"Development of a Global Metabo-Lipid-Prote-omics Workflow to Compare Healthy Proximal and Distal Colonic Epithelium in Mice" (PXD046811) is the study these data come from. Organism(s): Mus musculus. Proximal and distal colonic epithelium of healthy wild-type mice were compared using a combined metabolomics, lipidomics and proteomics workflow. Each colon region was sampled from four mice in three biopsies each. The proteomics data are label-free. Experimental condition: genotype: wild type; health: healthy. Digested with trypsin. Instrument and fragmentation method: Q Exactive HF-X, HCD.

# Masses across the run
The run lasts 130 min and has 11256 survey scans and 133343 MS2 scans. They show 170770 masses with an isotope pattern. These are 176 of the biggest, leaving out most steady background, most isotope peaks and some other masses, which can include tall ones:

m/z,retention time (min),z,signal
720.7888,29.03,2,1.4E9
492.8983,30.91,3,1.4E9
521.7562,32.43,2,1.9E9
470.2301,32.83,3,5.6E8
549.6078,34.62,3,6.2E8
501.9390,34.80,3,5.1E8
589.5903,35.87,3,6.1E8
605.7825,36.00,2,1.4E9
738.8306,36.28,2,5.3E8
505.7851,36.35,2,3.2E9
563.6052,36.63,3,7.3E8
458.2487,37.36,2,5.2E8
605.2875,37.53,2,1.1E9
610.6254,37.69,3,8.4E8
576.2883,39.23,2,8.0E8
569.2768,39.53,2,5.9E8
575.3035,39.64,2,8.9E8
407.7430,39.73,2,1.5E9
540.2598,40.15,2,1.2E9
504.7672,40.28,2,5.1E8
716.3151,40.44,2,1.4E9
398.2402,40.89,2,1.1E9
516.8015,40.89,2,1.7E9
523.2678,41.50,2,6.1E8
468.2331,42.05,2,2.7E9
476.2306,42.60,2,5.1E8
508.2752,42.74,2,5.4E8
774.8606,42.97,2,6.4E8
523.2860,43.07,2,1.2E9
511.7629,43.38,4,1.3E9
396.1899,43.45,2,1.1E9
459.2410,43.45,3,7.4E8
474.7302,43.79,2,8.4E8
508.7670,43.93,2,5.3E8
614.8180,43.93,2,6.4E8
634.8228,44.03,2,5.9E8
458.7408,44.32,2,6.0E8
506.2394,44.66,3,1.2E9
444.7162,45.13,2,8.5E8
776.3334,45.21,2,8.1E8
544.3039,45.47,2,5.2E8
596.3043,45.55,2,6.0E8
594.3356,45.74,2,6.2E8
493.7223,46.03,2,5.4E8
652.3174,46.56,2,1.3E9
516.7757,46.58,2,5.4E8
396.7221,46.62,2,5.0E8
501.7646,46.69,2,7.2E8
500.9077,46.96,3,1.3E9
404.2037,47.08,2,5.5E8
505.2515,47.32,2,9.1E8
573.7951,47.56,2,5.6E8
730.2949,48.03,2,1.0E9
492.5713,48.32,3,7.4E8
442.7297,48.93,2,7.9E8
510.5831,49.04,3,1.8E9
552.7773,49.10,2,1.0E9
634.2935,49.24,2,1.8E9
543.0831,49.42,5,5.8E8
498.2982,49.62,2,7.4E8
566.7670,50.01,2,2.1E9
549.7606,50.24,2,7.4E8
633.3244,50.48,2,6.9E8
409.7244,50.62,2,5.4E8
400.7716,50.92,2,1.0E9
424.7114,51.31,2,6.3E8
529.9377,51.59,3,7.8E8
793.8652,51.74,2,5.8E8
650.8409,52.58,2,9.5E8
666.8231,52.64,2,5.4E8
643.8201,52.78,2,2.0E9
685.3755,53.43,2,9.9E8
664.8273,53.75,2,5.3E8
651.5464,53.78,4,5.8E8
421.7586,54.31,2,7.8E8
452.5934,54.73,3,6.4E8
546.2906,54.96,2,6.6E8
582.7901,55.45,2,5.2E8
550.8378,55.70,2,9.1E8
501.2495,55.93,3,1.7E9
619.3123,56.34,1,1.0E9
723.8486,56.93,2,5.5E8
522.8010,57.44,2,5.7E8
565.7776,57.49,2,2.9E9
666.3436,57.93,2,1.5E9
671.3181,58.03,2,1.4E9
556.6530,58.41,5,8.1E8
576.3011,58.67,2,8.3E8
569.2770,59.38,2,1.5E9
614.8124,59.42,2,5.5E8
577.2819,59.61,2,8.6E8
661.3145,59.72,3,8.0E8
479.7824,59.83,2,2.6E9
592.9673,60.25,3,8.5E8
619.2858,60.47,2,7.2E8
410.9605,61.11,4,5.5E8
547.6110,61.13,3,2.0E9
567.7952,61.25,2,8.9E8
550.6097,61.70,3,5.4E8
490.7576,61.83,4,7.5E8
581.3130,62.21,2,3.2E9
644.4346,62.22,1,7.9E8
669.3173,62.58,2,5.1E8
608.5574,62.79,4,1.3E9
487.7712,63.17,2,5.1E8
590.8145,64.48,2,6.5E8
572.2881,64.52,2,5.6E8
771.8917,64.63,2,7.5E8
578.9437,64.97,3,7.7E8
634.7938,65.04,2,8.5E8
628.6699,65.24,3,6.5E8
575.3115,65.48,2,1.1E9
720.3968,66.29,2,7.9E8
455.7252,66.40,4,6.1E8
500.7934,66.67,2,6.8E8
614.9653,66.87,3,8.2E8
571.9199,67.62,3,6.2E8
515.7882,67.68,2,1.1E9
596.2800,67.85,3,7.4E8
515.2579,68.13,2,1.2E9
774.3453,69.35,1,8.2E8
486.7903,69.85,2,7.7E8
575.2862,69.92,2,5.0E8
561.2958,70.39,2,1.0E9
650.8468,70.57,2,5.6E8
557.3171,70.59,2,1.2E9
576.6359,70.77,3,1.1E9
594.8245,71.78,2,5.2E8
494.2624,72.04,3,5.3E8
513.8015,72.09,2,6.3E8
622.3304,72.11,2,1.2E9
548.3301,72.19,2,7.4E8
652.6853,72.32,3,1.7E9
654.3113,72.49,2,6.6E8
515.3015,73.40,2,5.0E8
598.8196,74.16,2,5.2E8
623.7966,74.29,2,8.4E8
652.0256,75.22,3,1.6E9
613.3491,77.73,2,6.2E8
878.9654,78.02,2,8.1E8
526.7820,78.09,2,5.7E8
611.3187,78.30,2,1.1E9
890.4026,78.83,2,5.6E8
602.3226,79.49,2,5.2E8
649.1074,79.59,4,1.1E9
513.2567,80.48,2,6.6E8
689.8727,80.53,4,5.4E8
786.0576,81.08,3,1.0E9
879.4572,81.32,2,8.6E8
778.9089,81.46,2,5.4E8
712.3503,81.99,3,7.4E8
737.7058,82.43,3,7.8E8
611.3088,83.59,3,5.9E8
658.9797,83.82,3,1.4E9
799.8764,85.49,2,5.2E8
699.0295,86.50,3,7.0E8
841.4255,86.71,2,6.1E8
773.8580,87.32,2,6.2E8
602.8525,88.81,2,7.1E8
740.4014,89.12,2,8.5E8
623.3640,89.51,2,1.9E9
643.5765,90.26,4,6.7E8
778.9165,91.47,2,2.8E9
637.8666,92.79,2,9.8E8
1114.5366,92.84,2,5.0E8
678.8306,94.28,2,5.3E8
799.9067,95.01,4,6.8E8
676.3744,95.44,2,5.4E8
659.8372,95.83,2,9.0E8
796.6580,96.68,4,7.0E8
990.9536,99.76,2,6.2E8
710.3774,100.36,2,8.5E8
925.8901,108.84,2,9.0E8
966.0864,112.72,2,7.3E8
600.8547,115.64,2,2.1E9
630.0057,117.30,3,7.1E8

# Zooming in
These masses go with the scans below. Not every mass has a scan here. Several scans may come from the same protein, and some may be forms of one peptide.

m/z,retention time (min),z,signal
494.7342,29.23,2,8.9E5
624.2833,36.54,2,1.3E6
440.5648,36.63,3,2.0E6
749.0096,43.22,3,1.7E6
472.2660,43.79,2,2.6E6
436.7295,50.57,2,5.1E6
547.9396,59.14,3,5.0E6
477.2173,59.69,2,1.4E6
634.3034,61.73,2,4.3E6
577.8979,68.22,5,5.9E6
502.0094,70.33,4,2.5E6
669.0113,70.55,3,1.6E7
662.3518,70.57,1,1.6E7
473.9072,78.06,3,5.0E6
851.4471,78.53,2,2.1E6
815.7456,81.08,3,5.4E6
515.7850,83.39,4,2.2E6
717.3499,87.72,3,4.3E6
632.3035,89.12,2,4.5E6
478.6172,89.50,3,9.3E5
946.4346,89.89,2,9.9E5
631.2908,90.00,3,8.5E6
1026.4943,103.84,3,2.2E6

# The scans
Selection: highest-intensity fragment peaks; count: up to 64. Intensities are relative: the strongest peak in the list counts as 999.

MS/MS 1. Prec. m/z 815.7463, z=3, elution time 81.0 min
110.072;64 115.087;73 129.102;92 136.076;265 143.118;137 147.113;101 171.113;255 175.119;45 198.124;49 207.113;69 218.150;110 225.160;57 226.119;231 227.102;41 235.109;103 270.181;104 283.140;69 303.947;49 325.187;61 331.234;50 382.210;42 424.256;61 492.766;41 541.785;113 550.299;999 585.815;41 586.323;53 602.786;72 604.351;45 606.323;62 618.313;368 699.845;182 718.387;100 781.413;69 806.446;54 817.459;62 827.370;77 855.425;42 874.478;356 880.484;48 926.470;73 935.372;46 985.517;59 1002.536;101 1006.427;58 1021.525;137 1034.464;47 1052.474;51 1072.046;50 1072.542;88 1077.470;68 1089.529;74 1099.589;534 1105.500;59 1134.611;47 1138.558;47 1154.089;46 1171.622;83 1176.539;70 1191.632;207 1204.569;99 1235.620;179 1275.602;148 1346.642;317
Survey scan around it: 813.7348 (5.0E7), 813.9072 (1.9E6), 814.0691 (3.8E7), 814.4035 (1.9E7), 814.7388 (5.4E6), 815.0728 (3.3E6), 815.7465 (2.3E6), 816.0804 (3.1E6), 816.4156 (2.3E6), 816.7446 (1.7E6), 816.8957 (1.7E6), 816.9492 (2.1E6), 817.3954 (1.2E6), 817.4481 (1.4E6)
Possible peptides:
  VAVYSPHTAYDAAPQGVNSWLAK	confident
Protein: NIF3-like protein 1 (Nif3l1, Q9EQ80)
Peak annotations: 110.072 [H immonium], 129.102 [y1-H2O], 136.076 [Y immonium], 143.118 [a2], 147.113 [y1], 171.113 [b2], 198.124 [internal PQ-CO], 207.113 [internal AY-CO], 218.150 [y2], 226.119 [internal PQ], 235.109 [internal AY], 270.181 [b3], 283.140 [internal PQG], 331.234 [y3], 382.210 [internal PQGV], 492.766 [y9-H2O++], 541.785 [y10-NH3++], 550.299 [y10++], 585.815 [y11++], 602.786 [b11++], 604.351 [y5], 718.387 [y6], 817.459 [y7], 855.425 [b8], 874.478 [y8], 926.470 [b9], 985.517 [y9-NH3], 1002.536 [y9], 1089.529 [b10], 1099.589 [y10], 1204.569 [b11], 1275.602 [b12], 1346.642 [b13]

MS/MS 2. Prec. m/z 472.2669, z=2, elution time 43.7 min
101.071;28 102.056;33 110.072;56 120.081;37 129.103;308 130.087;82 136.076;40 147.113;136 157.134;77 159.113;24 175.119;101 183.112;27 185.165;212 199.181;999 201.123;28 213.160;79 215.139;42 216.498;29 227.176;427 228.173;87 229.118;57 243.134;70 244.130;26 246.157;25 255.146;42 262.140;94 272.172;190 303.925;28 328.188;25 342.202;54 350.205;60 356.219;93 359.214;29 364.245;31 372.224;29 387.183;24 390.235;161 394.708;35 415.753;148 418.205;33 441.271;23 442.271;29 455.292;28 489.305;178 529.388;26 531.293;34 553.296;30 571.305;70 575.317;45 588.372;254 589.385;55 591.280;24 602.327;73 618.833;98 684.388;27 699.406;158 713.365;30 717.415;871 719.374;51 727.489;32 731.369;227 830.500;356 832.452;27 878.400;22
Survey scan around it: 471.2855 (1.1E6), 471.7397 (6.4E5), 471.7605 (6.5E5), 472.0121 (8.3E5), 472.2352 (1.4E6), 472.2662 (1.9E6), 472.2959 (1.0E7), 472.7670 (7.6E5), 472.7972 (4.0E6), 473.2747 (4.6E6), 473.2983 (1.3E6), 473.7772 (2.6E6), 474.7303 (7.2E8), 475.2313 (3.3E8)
Possible peptides:
  LVEAIQDR	fairly confident
Protein: Vitamin D3 receptor (Vdr, P48281)
Peak annotations: 101.071 [Q immonium], 102.056 [E immonium], 175.119 [y1], 185.165 [a2], 213.160 [b2], 342.202 [b3], 418.205 [y3], 531.293 [y4], 602.327 [y5], 713.365 [y6-H2O], 731.369 [y6]

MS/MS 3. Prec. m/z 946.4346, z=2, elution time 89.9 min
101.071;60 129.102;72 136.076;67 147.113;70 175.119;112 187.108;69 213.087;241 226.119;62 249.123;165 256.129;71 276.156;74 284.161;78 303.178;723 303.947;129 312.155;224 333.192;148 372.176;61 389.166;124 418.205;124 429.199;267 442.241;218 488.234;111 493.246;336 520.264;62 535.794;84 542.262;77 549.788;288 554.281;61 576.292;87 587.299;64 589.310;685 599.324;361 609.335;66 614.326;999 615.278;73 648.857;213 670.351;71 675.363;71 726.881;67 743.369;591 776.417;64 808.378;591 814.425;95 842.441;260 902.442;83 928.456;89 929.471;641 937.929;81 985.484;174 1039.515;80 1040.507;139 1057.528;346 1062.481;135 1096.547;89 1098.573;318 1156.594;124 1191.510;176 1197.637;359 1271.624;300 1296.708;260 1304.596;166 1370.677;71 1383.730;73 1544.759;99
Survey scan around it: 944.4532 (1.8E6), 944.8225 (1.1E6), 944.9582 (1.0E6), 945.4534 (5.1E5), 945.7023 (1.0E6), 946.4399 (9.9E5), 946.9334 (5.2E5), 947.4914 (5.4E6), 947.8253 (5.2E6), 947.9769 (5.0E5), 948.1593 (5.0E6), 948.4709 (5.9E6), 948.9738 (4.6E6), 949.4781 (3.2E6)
Possible peptides:
  EFPDVLEC(cam)TMSHAVEK	fairly confident
Protein: Glutamate--cysteine ligase regulatory subunit (Gclm, O09172)
Peak annotations: 129.102 [y1-H2O], 147.113 [y1], 249.123 [a2], 276.156 [y2], 670.351 [y6], 808.378 [y14++], 902.442 [y8], 937.929 [prec-NH3++], 1062.481 [y9], 1191.510 [y10], 1304.596 [y11]

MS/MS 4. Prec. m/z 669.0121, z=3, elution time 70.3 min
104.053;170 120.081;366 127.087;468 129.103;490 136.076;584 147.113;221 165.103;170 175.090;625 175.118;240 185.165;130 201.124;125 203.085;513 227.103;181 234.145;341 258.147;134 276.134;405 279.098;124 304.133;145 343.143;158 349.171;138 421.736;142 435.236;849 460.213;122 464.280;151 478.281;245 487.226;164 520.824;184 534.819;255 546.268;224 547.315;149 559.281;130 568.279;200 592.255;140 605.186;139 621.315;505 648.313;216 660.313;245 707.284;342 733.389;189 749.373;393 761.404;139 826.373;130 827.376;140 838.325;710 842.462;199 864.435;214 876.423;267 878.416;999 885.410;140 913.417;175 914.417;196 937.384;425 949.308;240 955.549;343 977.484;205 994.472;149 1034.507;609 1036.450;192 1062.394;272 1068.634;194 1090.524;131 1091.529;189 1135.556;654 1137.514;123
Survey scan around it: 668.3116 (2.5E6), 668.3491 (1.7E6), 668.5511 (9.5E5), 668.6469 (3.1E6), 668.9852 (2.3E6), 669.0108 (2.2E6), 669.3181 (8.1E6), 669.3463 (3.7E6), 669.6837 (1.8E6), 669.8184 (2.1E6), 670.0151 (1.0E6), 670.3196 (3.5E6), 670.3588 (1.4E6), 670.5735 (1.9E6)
Possible peptides:
  TIEELAGKLEFENELNR	tentative
Protein: Uncharacterized protein C3orf62 homolog (Q9D9C7), if the peptide is right
Peak annotations: 120.081 [F immonium], 175.118 [y1], 421.736 [b8++], 478.281 [b9++], 842.462 [b8], 955.549 [b9]
Another precursor seems to contribute: AMTGVEQWPYR (2+, m/z 669.32): 203.085 [b2], 304.133 [b3], 435.236 [y3], 621.315 [y4], 749.373 [y5], 878.416 [y6], 977.484 [y7], 1034.507 [y8], 1135.556 [y9]

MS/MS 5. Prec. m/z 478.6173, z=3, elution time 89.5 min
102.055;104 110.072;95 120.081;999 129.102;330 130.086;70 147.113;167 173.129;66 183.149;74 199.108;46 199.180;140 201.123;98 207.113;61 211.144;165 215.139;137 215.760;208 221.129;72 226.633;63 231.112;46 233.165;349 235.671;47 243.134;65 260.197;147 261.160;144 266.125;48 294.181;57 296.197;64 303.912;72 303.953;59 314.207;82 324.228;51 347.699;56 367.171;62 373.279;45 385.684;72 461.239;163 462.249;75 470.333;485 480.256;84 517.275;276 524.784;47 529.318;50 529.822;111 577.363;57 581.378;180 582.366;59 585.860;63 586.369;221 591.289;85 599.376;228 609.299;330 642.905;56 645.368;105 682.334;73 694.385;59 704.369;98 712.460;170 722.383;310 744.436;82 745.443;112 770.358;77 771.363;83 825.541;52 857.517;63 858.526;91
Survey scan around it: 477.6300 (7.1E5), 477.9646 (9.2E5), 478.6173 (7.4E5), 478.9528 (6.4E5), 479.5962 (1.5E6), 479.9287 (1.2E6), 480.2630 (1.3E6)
Possible peptides:
  AGHTLELIEPLIK	confident
Protein: Vitamin D3 receptor (Vdr, P48281)
Peak annotations: 102.055 [E immonium], 110.072 [H immonium], 129.102 [y1-H2O], 130.086 [y1-NH3], 147.113 [y1], 235.671 [y4++], 260.197 [y2], 266.125 [b3], 324.228 [internal PLI], 367.171 [b4], 373.279 [y3], 462.249 [b5-H2O], 470.333 [y4], 480.256 [b5], 591.289 [b6-H2O], 599.376 [y5], 609.299 [b6], 694.385 [a7], 704.369 [b7-H2O], 712.460 [y6], 722.383 [b7], 825.541 [y7]
Another precursor seems to contribute: FLLTVLVKPSGTR (3+, m/z 477.63): 261.160 [b2], 517.275 [y5], 645.368 [y6], 744.436 [y7], 857.517 [y8]

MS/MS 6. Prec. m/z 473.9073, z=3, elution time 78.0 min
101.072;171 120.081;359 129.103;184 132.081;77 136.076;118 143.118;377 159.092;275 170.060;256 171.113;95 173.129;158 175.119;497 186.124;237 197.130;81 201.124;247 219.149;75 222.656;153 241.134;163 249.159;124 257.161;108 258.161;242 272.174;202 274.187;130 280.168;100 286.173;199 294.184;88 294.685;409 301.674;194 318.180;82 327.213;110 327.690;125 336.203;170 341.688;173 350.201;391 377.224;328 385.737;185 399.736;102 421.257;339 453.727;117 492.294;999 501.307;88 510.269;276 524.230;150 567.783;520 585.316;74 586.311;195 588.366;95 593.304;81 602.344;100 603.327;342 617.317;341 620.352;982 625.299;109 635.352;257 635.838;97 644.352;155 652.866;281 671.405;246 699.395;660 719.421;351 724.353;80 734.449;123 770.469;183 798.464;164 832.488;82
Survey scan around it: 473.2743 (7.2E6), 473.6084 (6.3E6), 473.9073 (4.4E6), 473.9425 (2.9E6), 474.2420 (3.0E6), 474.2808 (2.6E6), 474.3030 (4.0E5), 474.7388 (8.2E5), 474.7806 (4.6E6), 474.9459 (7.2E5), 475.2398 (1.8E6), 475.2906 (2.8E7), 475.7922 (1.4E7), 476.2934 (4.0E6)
Possible peptides:
  WVDLTMDDIRR	confident
Protein: Phosphatidylinositol transfer protein alpha isoform (Pitpna, P53810)
Peak annotations: 159.092 [W immonium], 175.119 [y1], 222.656 [y3++], 258.161 [a2], 280.168 [y4++], 453.727 [y7++], 510.269 [y8++], 567.783 [y9++], 617.317 [y10++]
Another precursor seems to contribute: LGRFPQVQAFVR (3+, m/z 473.27): 171.113 [b2], 274.187 [y2], 327.213 [b3], 421.257 [y3], 492.294 [y4], 620.352 [y5], 699.395 [b6], 719.421 [y6], 798.464 [b7]

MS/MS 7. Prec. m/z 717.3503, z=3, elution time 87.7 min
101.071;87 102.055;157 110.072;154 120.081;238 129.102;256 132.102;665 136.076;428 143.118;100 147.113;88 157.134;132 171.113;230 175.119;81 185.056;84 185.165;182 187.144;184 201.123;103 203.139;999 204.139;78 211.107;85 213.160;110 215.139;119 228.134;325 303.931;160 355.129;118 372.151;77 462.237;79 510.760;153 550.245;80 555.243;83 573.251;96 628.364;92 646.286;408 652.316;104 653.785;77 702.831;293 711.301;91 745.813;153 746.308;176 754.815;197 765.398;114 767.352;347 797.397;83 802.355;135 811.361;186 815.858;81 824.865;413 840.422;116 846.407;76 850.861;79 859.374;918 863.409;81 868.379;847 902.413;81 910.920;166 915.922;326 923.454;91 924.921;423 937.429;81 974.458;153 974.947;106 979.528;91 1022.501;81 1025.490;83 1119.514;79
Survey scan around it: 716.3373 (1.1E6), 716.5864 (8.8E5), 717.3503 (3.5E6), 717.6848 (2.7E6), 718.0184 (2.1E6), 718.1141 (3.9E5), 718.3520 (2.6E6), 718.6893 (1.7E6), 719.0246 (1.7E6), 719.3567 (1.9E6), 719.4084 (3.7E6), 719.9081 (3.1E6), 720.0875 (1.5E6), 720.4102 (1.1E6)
Possible peptides:
  LNPHKDNDGGAGDLEDSLVAL	confident
Protein: Protein phosphatase 1B (Ppm1b, P36993)
Peak annotations: 102.055 [E immonium], 110.072 [H immonium], 132.102 [y1], 143.118 [internal VA-CO], 171.113 [internal VA], 185.165 [internal LV-CO], 201.123 [internal SL], 203.139 [y2], 211.107 [b2-NH3], 213.160 [internal LV], 228.134 [b2], 646.286 [b13++], 702.831 [b14++], 767.352 [b15++], 815.858 [b16-H2O++], 824.865 [b16++], 859.374 [b17-H2O++], 868.379 [b17++], 915.922 [b18-H2O++], 924.921 [b18++], 974.458 [b19++], 1119.514 [b11]

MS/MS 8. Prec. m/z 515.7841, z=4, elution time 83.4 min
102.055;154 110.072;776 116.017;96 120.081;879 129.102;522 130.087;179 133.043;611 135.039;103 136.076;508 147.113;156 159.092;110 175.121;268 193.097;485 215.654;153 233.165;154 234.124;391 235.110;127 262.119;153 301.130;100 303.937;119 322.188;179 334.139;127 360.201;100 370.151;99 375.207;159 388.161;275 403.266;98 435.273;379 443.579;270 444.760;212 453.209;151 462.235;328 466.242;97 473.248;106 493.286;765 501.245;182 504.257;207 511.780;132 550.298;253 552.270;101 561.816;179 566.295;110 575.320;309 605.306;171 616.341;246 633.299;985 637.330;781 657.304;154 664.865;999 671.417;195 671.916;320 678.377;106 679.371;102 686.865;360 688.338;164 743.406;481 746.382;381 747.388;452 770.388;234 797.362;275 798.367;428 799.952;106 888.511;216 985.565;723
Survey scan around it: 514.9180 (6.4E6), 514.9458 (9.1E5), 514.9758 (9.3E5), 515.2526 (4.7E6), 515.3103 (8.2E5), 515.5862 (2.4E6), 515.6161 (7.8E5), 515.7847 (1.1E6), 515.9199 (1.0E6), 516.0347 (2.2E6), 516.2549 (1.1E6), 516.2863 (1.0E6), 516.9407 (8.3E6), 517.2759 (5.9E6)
Possible peptides:
  KADFILSYHPPIFRPMK	confident
Protein: NIF3-like protein 1 (Nif3l1, Q9EQ80)
Peak annotations: 110.072 [H immonium], 120.081 [F immonium], 129.102 [y1-H2O], 130.087 [y1-NH3], 136.076 [Y immonium], 147.113 [y1], 334.139 [internal ADF], 370.151 [internal SYH-H2O], 375.207 [y3], 388.161 [internal SYH], 444.760 [y7++], 462.235 [b4], 493.286 [y8++], 501.245 [internal LSYH], 561.816 [y9++], 575.320 [b5], 678.377 [y5], 686.865 [y11++], 743.406 [y12++], 799.952 [y13++], 888.511 [y7], 985.565 [y8]
Another precursor seems to contribute: ARFEELC(cam)SDLFR (3+, m/z 514.92): 175.121 [y1], 322.188 [y2], 435.273 [y3], 504.257 [b4], 550.298 [y4], 633.299 [b5], 637.330 [y5], 746.382 [b6], 797.362 [y6]

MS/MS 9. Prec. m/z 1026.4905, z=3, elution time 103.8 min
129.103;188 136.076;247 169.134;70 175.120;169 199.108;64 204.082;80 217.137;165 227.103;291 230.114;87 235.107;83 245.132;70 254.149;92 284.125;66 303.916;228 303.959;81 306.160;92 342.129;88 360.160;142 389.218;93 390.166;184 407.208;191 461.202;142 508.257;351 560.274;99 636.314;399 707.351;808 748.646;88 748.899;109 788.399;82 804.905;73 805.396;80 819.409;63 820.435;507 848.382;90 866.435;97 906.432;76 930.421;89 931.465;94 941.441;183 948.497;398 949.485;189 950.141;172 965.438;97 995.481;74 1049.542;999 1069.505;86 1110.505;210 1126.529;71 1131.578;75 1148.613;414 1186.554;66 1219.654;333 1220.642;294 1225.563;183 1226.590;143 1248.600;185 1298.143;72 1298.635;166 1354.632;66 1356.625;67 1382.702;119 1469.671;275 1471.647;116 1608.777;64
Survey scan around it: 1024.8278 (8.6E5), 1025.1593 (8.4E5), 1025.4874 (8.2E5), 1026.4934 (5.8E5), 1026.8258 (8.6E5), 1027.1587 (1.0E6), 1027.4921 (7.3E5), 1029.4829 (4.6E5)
Possible peptides:
  IMDPYKASYGVEDPEYAVTQLAQTTMR	confident
Protein: Stomatin-like protein 2, mitochondrial (Stoml2, Q99JB2)
Peak annotations: 136.076 [Y immonium], 175.120 [y1], 199.108 [internal PE-CO], 217.137 [a2], 227.103 [internal PE], 230.114 [internal TQ], 235.107 [internal YA], 245.132 [b2], 306.160 [y2], 342.129 [internal EDP], 360.160 [b3], 389.218 [internal PYK], 390.166 [internal PEY], 407.208 [y3], 461.202 [internal PEYA], 508.257 [y4], 560.274 [internal PEYAV], 636.314 [y5], 707.351 [y6], 804.905 [y14++], 819.409 [b7], 820.435 [y7], 848.382 [b15++], 906.432 [b8], 931.465 [y8-NH3], 948.497 [y8], 965.438 [b17++], 1049.542 [y9], 1069.505 [b9], 1126.529 [b10], 1131.578 [y10-NH3], 1148.613 [y10], 1219.654 [y11], 1354.632 [b12], 1382.702 [y12], 1469.671 [b13]

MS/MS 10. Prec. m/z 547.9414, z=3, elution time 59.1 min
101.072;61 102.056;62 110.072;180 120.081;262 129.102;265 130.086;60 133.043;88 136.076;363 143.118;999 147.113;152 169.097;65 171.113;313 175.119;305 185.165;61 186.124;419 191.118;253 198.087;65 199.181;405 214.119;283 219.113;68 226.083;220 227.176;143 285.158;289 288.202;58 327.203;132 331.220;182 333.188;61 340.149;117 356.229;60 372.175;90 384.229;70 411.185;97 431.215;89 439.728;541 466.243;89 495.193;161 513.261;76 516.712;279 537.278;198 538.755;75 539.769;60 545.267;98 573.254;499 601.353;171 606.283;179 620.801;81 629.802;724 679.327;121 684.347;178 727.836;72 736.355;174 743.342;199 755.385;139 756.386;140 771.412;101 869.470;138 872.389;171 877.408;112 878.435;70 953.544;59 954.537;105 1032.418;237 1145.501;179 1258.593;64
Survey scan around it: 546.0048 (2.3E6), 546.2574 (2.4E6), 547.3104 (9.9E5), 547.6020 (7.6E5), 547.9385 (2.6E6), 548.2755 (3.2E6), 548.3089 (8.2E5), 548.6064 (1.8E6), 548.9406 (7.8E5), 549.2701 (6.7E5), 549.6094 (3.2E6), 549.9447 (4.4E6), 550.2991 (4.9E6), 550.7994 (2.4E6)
Possible peptides:
  GINVILC(cam)EHSNTER	confident
Protein: NIF3-like protein 1 (Nif3l1, Q9EQ80)
Peak annotations: 102.056 [E immonium], 110.072 [H immonium], 133.043 [C(cam) immonium], 143.118 [a2], 171.113 [b2], 175.119 [y1], 186.124 [internal NV-CO], 199.181 [internal IL-CO], 214.119 [internal NV], 227.176 [internal IL], 285.158 [b3], 327.203 [internal INV], 356.229 [a4], 372.175 [y6++], 384.229 [b4], 516.712 [y8++], 573.254 [y9++], 606.283 [y5], 620.801 [y10-H2O++], 629.802 [y10++], 679.327 [y11++], 727.836 [y12-NH3++], 736.355 [y12++], 743.342 [y6], 872.389 [y7], 1032.418 [y8], 1145.501 [y9], 1258.593 [y10]

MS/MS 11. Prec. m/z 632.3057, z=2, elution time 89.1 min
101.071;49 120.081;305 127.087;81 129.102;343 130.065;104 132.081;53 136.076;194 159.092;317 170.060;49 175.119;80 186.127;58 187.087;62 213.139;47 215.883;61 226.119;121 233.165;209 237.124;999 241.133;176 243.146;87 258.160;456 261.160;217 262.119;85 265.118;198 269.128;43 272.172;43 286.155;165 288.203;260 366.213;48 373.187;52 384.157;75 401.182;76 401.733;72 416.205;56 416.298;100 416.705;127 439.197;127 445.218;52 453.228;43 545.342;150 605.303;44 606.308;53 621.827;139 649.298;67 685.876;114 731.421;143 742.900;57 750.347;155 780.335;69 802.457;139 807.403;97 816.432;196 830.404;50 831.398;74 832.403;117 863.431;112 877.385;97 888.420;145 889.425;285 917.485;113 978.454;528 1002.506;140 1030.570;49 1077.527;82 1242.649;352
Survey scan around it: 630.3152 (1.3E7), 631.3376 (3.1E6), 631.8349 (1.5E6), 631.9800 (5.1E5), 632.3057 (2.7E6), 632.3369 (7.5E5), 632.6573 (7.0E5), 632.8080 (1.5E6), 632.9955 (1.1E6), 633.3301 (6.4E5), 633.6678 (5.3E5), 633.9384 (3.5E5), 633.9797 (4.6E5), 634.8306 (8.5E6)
Possible peptides:
  WVDLTMDDIR	confident
Protein: Phosphatidylinositol transfer protein alpha isoform (Pitpna, P53810)
Peak annotations: 159.092 [W immonium], 175.119 [y1], 258.160 [a2], 286.155 [b2], 288.203 [y2], 373.187 [a3], 401.182 [b3], 649.298 [y5], 750.347 [y6], 863.431 [y7], 978.454 [y8], 1077.527 [y9]

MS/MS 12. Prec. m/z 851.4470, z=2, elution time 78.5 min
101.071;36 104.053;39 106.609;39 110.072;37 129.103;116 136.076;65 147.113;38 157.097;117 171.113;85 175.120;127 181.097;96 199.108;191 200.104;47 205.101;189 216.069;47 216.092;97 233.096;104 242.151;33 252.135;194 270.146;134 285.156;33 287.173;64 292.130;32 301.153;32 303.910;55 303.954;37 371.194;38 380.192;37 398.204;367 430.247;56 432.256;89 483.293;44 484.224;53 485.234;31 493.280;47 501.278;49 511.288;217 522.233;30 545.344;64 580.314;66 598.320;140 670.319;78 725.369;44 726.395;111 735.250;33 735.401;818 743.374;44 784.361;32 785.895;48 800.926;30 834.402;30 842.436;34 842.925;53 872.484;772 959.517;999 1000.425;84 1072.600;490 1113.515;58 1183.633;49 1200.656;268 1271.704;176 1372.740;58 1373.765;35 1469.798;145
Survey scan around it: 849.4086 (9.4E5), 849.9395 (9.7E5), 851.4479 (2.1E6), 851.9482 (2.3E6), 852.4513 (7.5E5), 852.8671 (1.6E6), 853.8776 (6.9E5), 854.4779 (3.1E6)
Possible peptides:
  TMPTAQLSPTEISAVR	confident
Protein: Nucleolar protein 4-like (Nol4l, Q6DIB4)
Peak annotations: 101.071 [Q immonium], 104.053 [M immonium], 171.113 [internal AV], 175.120 [y1], 181.097 [internal PT-H2O], 199.108 [internal PT], 200.104 [internal AQ], 205.101 [a2], 233.096 [b2], 242.151 [internal QL], 252.135 [internal PTA-H2O], 270.146 [internal PTA], 301.153 [internal TAQ], 398.204 [internal PTAQ], 432.256 [y4], 484.224 [b5-H2O], 511.288 [internal PTAQL], 545.344 [y5], 598.320 [internal PTAQLS], 725.369 [b7-H2O], 726.395 [y14-H2O++], 735.401 [y14++], 743.374 [b7], 800.926 [y15++], 842.436 [prec-H2O++], 842.925 [prec-NH3++], 872.484 [y8], 959.517 [y9], 1072.600 [y10], 1183.633 [y11-NH3], 1200.656 [y11], 1271.704 [y12], 1372.740 [y13], 1469.798 [y14]

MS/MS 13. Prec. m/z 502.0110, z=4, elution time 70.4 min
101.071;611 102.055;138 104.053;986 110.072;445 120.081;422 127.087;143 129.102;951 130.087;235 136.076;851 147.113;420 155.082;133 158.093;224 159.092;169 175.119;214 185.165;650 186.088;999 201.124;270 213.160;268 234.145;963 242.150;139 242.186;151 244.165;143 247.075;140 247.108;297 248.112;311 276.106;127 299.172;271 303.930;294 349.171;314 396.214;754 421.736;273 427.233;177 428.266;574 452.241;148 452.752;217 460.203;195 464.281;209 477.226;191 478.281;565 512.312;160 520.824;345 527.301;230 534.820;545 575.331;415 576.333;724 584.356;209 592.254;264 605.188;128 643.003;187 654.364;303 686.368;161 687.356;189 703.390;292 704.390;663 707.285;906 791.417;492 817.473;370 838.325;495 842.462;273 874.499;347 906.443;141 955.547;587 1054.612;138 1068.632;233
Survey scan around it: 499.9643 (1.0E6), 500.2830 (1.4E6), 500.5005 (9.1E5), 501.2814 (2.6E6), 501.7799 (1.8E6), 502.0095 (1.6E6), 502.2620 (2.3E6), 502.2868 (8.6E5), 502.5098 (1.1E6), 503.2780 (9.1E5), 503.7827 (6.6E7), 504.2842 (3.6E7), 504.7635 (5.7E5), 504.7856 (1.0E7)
Possible peptides:
  IKKLEDDILVMDDQNSK isolated at M+1	leaning
Protein: Myosin-11 (Myh11, O08638), if the peptide is right
Peak annotations: 101.071 [Q immonium], 102.055 [E immonium], 104.053 [M immonium], 129.102 [y1-H2O], 130.087 [y1-NH3], 147.113 [y1], 234.145 [y2], 242.186 [b2], 421.736 [b7++], 478.281 [b8++], 534.820 [b9++], 584.356 [b10++], 842.462 [b7], 955.547 [b8], 1068.632 [b9]

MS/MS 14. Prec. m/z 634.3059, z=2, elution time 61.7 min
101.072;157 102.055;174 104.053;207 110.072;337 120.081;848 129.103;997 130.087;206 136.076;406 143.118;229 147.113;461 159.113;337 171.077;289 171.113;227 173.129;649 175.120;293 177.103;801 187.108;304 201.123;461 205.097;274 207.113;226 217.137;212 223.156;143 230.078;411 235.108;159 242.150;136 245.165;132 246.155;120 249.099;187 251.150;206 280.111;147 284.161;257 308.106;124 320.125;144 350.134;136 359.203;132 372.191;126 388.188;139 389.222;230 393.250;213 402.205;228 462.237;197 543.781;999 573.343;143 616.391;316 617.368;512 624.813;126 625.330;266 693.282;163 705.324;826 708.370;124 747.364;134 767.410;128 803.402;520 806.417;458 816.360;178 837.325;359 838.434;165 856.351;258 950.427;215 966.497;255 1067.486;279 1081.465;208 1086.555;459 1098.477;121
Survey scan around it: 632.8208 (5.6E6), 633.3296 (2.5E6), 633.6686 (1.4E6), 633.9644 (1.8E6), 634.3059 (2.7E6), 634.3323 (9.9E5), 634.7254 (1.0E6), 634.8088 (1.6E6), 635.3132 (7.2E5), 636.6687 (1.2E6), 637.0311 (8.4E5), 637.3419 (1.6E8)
Possible peptides:
  SLSFQPENSMK	fairly confident
Protein: Vitamin D3 receptor (Vdr, P48281)
Peak annotations: 101.072 [Q immonium], 102.055 [E immonium], 104.053 [M immonium], 120.081 [F immonium], 129.103 [y1-H2O], 130.087 [y1-NH3], 147.113 [y1], 173.129 [a2], 201.123 [b2], 705.324 [y6], 816.360 [y7-NH3], 1067.486 [y9]

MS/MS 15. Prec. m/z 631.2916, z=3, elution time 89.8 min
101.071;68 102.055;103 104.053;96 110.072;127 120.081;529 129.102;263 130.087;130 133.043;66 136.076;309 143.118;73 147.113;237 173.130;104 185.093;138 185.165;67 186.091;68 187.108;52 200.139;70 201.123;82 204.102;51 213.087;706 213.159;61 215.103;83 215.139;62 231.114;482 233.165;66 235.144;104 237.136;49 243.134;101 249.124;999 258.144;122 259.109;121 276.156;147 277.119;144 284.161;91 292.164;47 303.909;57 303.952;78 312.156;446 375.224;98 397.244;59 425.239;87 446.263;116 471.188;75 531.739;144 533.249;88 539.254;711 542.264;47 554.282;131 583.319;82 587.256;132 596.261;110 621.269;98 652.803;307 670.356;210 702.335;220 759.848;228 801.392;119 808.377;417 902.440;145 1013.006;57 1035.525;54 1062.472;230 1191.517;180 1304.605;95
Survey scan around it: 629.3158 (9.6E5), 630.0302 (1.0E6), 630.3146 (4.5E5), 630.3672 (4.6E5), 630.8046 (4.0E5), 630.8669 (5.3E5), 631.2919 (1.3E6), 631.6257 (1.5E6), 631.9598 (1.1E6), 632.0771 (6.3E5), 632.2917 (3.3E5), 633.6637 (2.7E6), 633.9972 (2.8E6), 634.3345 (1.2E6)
Same neutral mass as scan 3, in a different charge state and at about the same time. Shared peaks include scan 3's y1, y2, y6, y8, y9, y10, y11 and y14++.
Possible peptides:
  EFPDVLEC(cam)TMSHAVEK	confident
Protein: Glutamate--cysteine ligase regulatory subunit (Gclm, O09172)
Peak annotations: 102.055 [a1], 104.053 [M immonium], 110.072 [H immonium], 120.081 [F immonium], 129.102 [y1-H2O], 130.087 [y1-NH3], 133.043 [C(cam) immonium], 147.113 [y1], 185.093 [internal PD-CO], 185.165 [internal VL-CO], 187.108 [internal DV-CO], 213.087 [internal PD], 213.159 [internal VL], 215.103 [internal DV], 215.139 [internal LE-CO], 243.134 [internal LE], 249.124 [a2], 258.144 [y2-H2O], 259.109 [b2-H2O], 276.156 [y2], 277.119 [b2], 292.164 [y5++], 312.156 [internal PDV], 375.224 [y3], 425.239 [internal PDVL], 446.263 [y4], 471.188 [b4-H2O], 531.739 [y9++], 539.254 [y14+++], 554.282 [internal PDVLE], 583.319 [y5], 587.256 [y10-H2O++], 596.261 [y10++], 652.803 [y11++], 670.356 [y6], 702.335 [y12++], 759.848 [y13++], 801.392 [y7], 808.377 [y14++], 902.440 [y8], 1062.472 [y9], 1191.517 [y10], 1304.605 [y11]

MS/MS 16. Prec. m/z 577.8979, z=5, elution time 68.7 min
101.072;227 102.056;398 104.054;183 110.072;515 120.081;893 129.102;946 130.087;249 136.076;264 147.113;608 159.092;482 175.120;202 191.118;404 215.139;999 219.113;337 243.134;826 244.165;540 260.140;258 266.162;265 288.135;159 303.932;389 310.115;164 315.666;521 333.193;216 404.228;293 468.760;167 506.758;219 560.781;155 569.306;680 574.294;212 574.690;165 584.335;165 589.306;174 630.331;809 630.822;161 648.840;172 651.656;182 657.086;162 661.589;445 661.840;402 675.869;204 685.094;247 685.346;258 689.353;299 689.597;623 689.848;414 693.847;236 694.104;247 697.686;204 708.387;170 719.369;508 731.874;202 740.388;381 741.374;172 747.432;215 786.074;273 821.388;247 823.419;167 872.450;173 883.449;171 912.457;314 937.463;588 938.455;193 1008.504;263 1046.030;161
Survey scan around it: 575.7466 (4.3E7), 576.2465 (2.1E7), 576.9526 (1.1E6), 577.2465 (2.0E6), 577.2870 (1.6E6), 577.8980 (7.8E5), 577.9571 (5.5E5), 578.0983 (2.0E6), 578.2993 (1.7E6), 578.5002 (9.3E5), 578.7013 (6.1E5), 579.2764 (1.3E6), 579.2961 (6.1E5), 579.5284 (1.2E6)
Possible peptides:
  IETWHKPDLGTQENVHKLEPEAWK	confident
Protein: Phosphatidylinositol transfer protein alpha isoform (Pitpna, P53810)
Peak annotations: 101.072 [Q immonium], 102.056 [E immonium], 110.072 [H immonium], 129.102 [y1-H2O], 130.087 [y1-NH3], 147.113 [y1], 159.092 [W immonium], 215.139 [a2], 243.134 [b2], 315.666 [y5++], 333.193 [y2], 404.228 [y3], 569.306 [y9++], 574.294 [prec-H2O^5], 589.306 [b10++], 630.331 [y5], 630.822 [b11-H2O++], 675.869 [y11++], 697.686 [y18+++], 731.874 [y12-NH3++], 740.388 [y12++], 786.074 [y20+++], 872.450 [y7], 883.449 [y15++], 1046.030 [y18++]

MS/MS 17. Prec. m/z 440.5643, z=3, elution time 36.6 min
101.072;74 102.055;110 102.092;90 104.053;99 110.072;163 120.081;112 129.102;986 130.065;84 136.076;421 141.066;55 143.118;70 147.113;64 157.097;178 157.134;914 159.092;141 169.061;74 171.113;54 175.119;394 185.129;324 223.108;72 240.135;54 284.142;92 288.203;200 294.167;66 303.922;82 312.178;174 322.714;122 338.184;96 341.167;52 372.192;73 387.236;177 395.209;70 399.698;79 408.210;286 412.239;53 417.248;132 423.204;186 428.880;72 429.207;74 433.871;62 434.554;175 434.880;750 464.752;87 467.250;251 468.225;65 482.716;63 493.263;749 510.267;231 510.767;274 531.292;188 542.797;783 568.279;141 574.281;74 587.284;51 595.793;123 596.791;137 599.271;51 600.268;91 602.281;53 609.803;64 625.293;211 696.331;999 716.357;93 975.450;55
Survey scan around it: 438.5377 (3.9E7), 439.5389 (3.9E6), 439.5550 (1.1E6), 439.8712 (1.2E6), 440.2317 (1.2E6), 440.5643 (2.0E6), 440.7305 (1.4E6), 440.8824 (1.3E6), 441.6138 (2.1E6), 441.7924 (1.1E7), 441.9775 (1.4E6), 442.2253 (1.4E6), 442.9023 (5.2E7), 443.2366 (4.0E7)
Possible peptides:
  KSKEEWNEIR isolated at M+1	fairly confident
Protein: Phosphatase and actin regulator 4 (Phactr4, Q501J7)
Peak annotations: 102.055 [E immonium], 159.092 [W immonium], 175.119 [y1], 288.203 [y2], 417.248 [y3], 434.554 [prec-NH3+++], 531.292 [y4], 587.284 [y9-NH3++], 595.793 [y9++], 975.450 [y7]

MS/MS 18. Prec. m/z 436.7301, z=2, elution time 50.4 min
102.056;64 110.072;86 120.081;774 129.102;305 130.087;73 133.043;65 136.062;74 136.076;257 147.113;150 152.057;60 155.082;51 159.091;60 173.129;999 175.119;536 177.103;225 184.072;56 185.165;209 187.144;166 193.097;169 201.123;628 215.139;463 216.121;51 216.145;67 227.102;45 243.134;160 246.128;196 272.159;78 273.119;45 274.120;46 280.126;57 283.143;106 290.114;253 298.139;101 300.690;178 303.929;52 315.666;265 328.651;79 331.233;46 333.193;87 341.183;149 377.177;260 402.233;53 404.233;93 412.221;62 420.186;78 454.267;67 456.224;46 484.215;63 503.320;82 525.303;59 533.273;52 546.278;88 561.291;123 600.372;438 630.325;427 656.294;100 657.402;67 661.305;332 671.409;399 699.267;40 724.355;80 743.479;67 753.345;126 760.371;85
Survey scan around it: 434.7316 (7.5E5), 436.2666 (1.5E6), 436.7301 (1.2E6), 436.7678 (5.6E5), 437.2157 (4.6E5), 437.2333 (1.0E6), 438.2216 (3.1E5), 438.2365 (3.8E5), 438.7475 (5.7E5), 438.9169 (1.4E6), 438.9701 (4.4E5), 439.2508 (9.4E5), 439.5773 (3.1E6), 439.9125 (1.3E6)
Relative to scan 16, this peptide measures about 2013.01 Da lighter. The peaks in common include scan 16's b2, y1, y2, y3, y5 and y5++.
Possible peptides:
  LEPEAWK	confident
Protein: Phosphatidylinositol transfer protein alpha isoform (Pitpna, P53810)
Peak annotations: 102.056 [E immonium], 129.102 [y1-H2O], 130.087 [y1-NH3], 147.113 [y1], 159.091 [W immonium], 215.139 [a2], 216.145 [a2 13C], 243.134 [b2], 315.666 [y5++], 333.193 [y2], 404.233 [y3], 533.273 [y4], 630.325 [y5]

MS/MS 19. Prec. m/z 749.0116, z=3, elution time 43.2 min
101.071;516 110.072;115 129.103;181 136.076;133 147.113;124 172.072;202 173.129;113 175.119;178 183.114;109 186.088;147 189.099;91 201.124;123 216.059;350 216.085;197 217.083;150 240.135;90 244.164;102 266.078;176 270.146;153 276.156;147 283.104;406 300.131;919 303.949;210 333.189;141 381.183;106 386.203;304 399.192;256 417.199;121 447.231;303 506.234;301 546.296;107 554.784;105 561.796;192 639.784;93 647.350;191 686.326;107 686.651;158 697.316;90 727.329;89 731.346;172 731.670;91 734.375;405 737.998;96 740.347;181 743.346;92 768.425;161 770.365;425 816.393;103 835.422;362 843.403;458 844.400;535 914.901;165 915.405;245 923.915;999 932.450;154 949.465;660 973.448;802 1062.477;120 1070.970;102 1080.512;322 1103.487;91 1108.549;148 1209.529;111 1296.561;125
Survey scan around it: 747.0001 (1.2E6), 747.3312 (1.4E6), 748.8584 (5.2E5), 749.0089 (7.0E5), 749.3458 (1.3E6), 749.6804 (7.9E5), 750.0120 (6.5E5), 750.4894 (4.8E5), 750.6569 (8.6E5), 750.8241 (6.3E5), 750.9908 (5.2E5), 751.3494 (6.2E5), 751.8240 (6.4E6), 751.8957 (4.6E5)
Possible peptides:
  NGQVC(cam)FSTQDHKPC(cam)NPVEK	fairly confident
Protein: Protein phosphatase 1B (Ppm1b, P36993)
Peak annotations: 101.071 [Q immonium], 110.072 [H immonium], 129.103 [y1-H2O], 147.113 [y1], 172.072 [b2], 276.156 [y2], 283.104 [b3-NH3], 300.131 [b3], 554.784 [y9++], 770.365 [y13++], 843.403 [y7], 914.901 [y15-H2O++], 915.405 [y15-NH3++], 923.915 [y15++], 973.448 [y16++], 1108.549 [y9]
Another precursor seems to contribute: LSSEMNTSTVNSAR (2+, m/z 748.85): 175.119 [y1], 201.124 [b2], 333.189 [y3], 417.199 [b4], 447.231 [y4], 546.296 [y5], 647.350 [y6], 734.375 [y7], 835.422 [y8], 949.465 [y9], 1080.512 [y10]

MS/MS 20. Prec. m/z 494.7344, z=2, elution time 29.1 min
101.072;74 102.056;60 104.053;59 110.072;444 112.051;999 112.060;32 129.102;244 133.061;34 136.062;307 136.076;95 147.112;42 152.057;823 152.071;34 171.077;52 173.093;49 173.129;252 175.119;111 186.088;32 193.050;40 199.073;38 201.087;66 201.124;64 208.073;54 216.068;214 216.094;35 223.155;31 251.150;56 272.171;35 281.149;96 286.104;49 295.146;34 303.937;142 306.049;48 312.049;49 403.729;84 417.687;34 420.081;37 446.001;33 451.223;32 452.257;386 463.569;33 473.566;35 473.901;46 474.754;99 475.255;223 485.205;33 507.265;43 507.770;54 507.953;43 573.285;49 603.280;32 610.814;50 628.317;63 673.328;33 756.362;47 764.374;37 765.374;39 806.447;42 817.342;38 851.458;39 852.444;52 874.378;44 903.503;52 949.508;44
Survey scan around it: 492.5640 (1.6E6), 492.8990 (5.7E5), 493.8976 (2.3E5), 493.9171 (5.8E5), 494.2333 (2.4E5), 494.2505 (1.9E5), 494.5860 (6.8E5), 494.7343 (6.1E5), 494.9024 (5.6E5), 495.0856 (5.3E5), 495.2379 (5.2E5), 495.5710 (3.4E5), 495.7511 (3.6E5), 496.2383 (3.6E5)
Possible peptides: not identified

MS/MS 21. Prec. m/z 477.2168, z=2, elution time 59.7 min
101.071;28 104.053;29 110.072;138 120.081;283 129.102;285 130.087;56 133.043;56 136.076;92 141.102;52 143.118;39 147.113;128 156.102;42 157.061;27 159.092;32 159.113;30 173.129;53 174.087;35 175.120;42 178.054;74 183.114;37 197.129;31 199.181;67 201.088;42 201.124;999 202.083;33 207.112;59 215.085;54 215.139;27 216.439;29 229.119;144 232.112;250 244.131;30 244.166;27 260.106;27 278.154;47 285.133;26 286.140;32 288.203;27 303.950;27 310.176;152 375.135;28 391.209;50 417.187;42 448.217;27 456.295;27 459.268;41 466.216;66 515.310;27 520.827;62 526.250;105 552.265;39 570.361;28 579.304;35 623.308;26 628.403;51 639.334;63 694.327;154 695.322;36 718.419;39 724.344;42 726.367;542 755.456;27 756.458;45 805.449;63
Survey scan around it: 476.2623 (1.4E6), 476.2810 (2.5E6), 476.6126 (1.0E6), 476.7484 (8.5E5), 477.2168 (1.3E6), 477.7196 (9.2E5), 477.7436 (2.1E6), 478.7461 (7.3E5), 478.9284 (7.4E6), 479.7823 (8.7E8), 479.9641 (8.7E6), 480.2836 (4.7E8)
Possible peptides:
  C(cam)VDIGMMK	confident
Protein: Vitamin D3 receptor (Vdr, P48281)
Peak annotations: 104.053 [M immonium], 129.102 [y1-H2O], 130.087 [y1-NH3], 133.043 [a1], 147.113 [y1], 232.112 [a2], 260.106 [b2], 278.154 [y2], 375.135 [b3], 466.216 [y4], 579.304 [y5], 694.327 [y6]

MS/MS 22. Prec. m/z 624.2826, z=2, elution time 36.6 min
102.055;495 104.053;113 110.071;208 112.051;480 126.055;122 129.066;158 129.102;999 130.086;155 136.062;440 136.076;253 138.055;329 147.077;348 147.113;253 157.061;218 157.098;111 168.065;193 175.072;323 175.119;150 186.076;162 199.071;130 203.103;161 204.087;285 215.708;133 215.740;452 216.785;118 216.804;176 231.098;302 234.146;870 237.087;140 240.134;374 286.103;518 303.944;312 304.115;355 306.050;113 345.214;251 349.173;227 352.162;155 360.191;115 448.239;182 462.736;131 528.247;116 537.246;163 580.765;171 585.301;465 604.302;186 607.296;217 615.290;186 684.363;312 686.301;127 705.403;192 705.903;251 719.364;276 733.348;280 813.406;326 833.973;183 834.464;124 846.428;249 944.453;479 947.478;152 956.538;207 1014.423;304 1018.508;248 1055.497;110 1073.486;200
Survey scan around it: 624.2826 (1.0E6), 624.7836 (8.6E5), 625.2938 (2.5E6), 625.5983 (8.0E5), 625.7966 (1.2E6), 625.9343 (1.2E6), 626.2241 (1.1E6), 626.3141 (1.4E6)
Possible peptides:
  SSEMEVHVDSK	confident
Protein: Phosphatase and actin regulator 4 (Phactr4, Q501J7)
Peak annotations: 102.055 [E immonium], 104.053 [M immonium], 110.071 [H immonium], 129.102 [y1-H2O], 130.086 [y1-NH3], 147.077 [a2], 147.113 [y1], 157.061 [b2-H2O], 175.072 [b2], 234.146 [y2], 286.103 [b3-H2O], 304.115 [b3], 349.173 [y3], 352.162 [internal HVD], 448.239 [y4], 528.247 [y9-H2O++], 537.246 [y9++], 580.765 [y10++], 585.301 [y5], 684.363 [y6], 813.406 [y7], 944.453 [y8], 1014.423 [b9], 1055.497 [y9-H2O], 1073.486 [y9]

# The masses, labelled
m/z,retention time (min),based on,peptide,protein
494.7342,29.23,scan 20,unlabelled,-
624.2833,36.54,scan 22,SSEMEVHVDSK,Phactr4
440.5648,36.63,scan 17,KSKEEWNEIR isolated at M+1,Phactr4
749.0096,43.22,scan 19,NGQVC(cam)FSTQDHKPC(cam)NPVEK,Ppm1b
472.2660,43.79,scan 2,LVEAIQDR,Vdr
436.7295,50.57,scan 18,LEPEAWK,Pitpna
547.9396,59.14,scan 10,GINVILC(cam)EHSNTER,Nif3l1
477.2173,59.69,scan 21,C(cam)VDIGMMK,Vdr
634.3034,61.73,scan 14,SLSFQPENSMK,Vdr
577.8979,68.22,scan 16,IETWHKPDLGTQENVHKLEPEAWK,Pitpna
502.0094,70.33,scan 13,IKKLEDDILVMDDQNSK isolated at M+1 (uncertain),"Myh11, if the peptide is right"
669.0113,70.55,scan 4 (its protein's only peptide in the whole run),TIEELAGKLEFENELNR (uncertain),"Uncharacterized protein C3orf62 homolog (Q9D9C7), if the peptide is right (rests on one peptide)"
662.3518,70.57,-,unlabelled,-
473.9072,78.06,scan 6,WVDLTMDDIRR,Pitpna
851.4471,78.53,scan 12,TMPTAQLSPTEISAVR,Nol4l
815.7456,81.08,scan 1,VAVYSPHTAYDAAPQGVNSWLAK,Nif3l1
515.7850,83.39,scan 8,KADFILSYHPPIFRPMK,Nif3l1
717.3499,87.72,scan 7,LNPHKDNDGGAGDLEDSLVAL,Ppm1b
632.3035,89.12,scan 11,WVDLTMDDIR,Pitpna
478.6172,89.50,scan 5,AGHTLELIEPLIK,Vdr
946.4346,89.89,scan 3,EFPDVLEC(cam)TMSHAVEK,Gclm
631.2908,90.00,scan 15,EFPDVLEC(cam)TMSHAVEK,Gclm
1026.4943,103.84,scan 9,IMDPYKASYGVEDPEYAVTQLAQTTMR,Stoml2

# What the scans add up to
- Scans 1, 8 and 10: 3 peptides of NIF3-like protein 1 (Nif3l1, Q9EQ80). These scans cover residues 84-100, 120-142 and 330-343 of its 376 residues.
- Scans 2, 5, 14 and 21: 4 peptides of Vitamin D3 receptor (Vdr, P48281). These scans cover residues 84-91, 298-310, 346-353 and 398-408 of its 422 residues.
- Scans 6, 11, 16 and 18: 4 peptides of Phosphatidylinositol transfer protein alpha isoform (Pitpna, P53810). These scans cover residues 112-135 and 236-246 of its 271 residues.
- Scans 7 and 19: 2 peptides of Protein phosphatase 1B (Ppm1b, P36993). These scans cover residues 159-177 and 370-390 of its 390 residues.
- Scans 17 and 22: 2 peptides of Phosphatase and actin regulator 4 (Phactr4, Q501J7). These scans cover residues 561-570 and 676-686 of its 694 residues.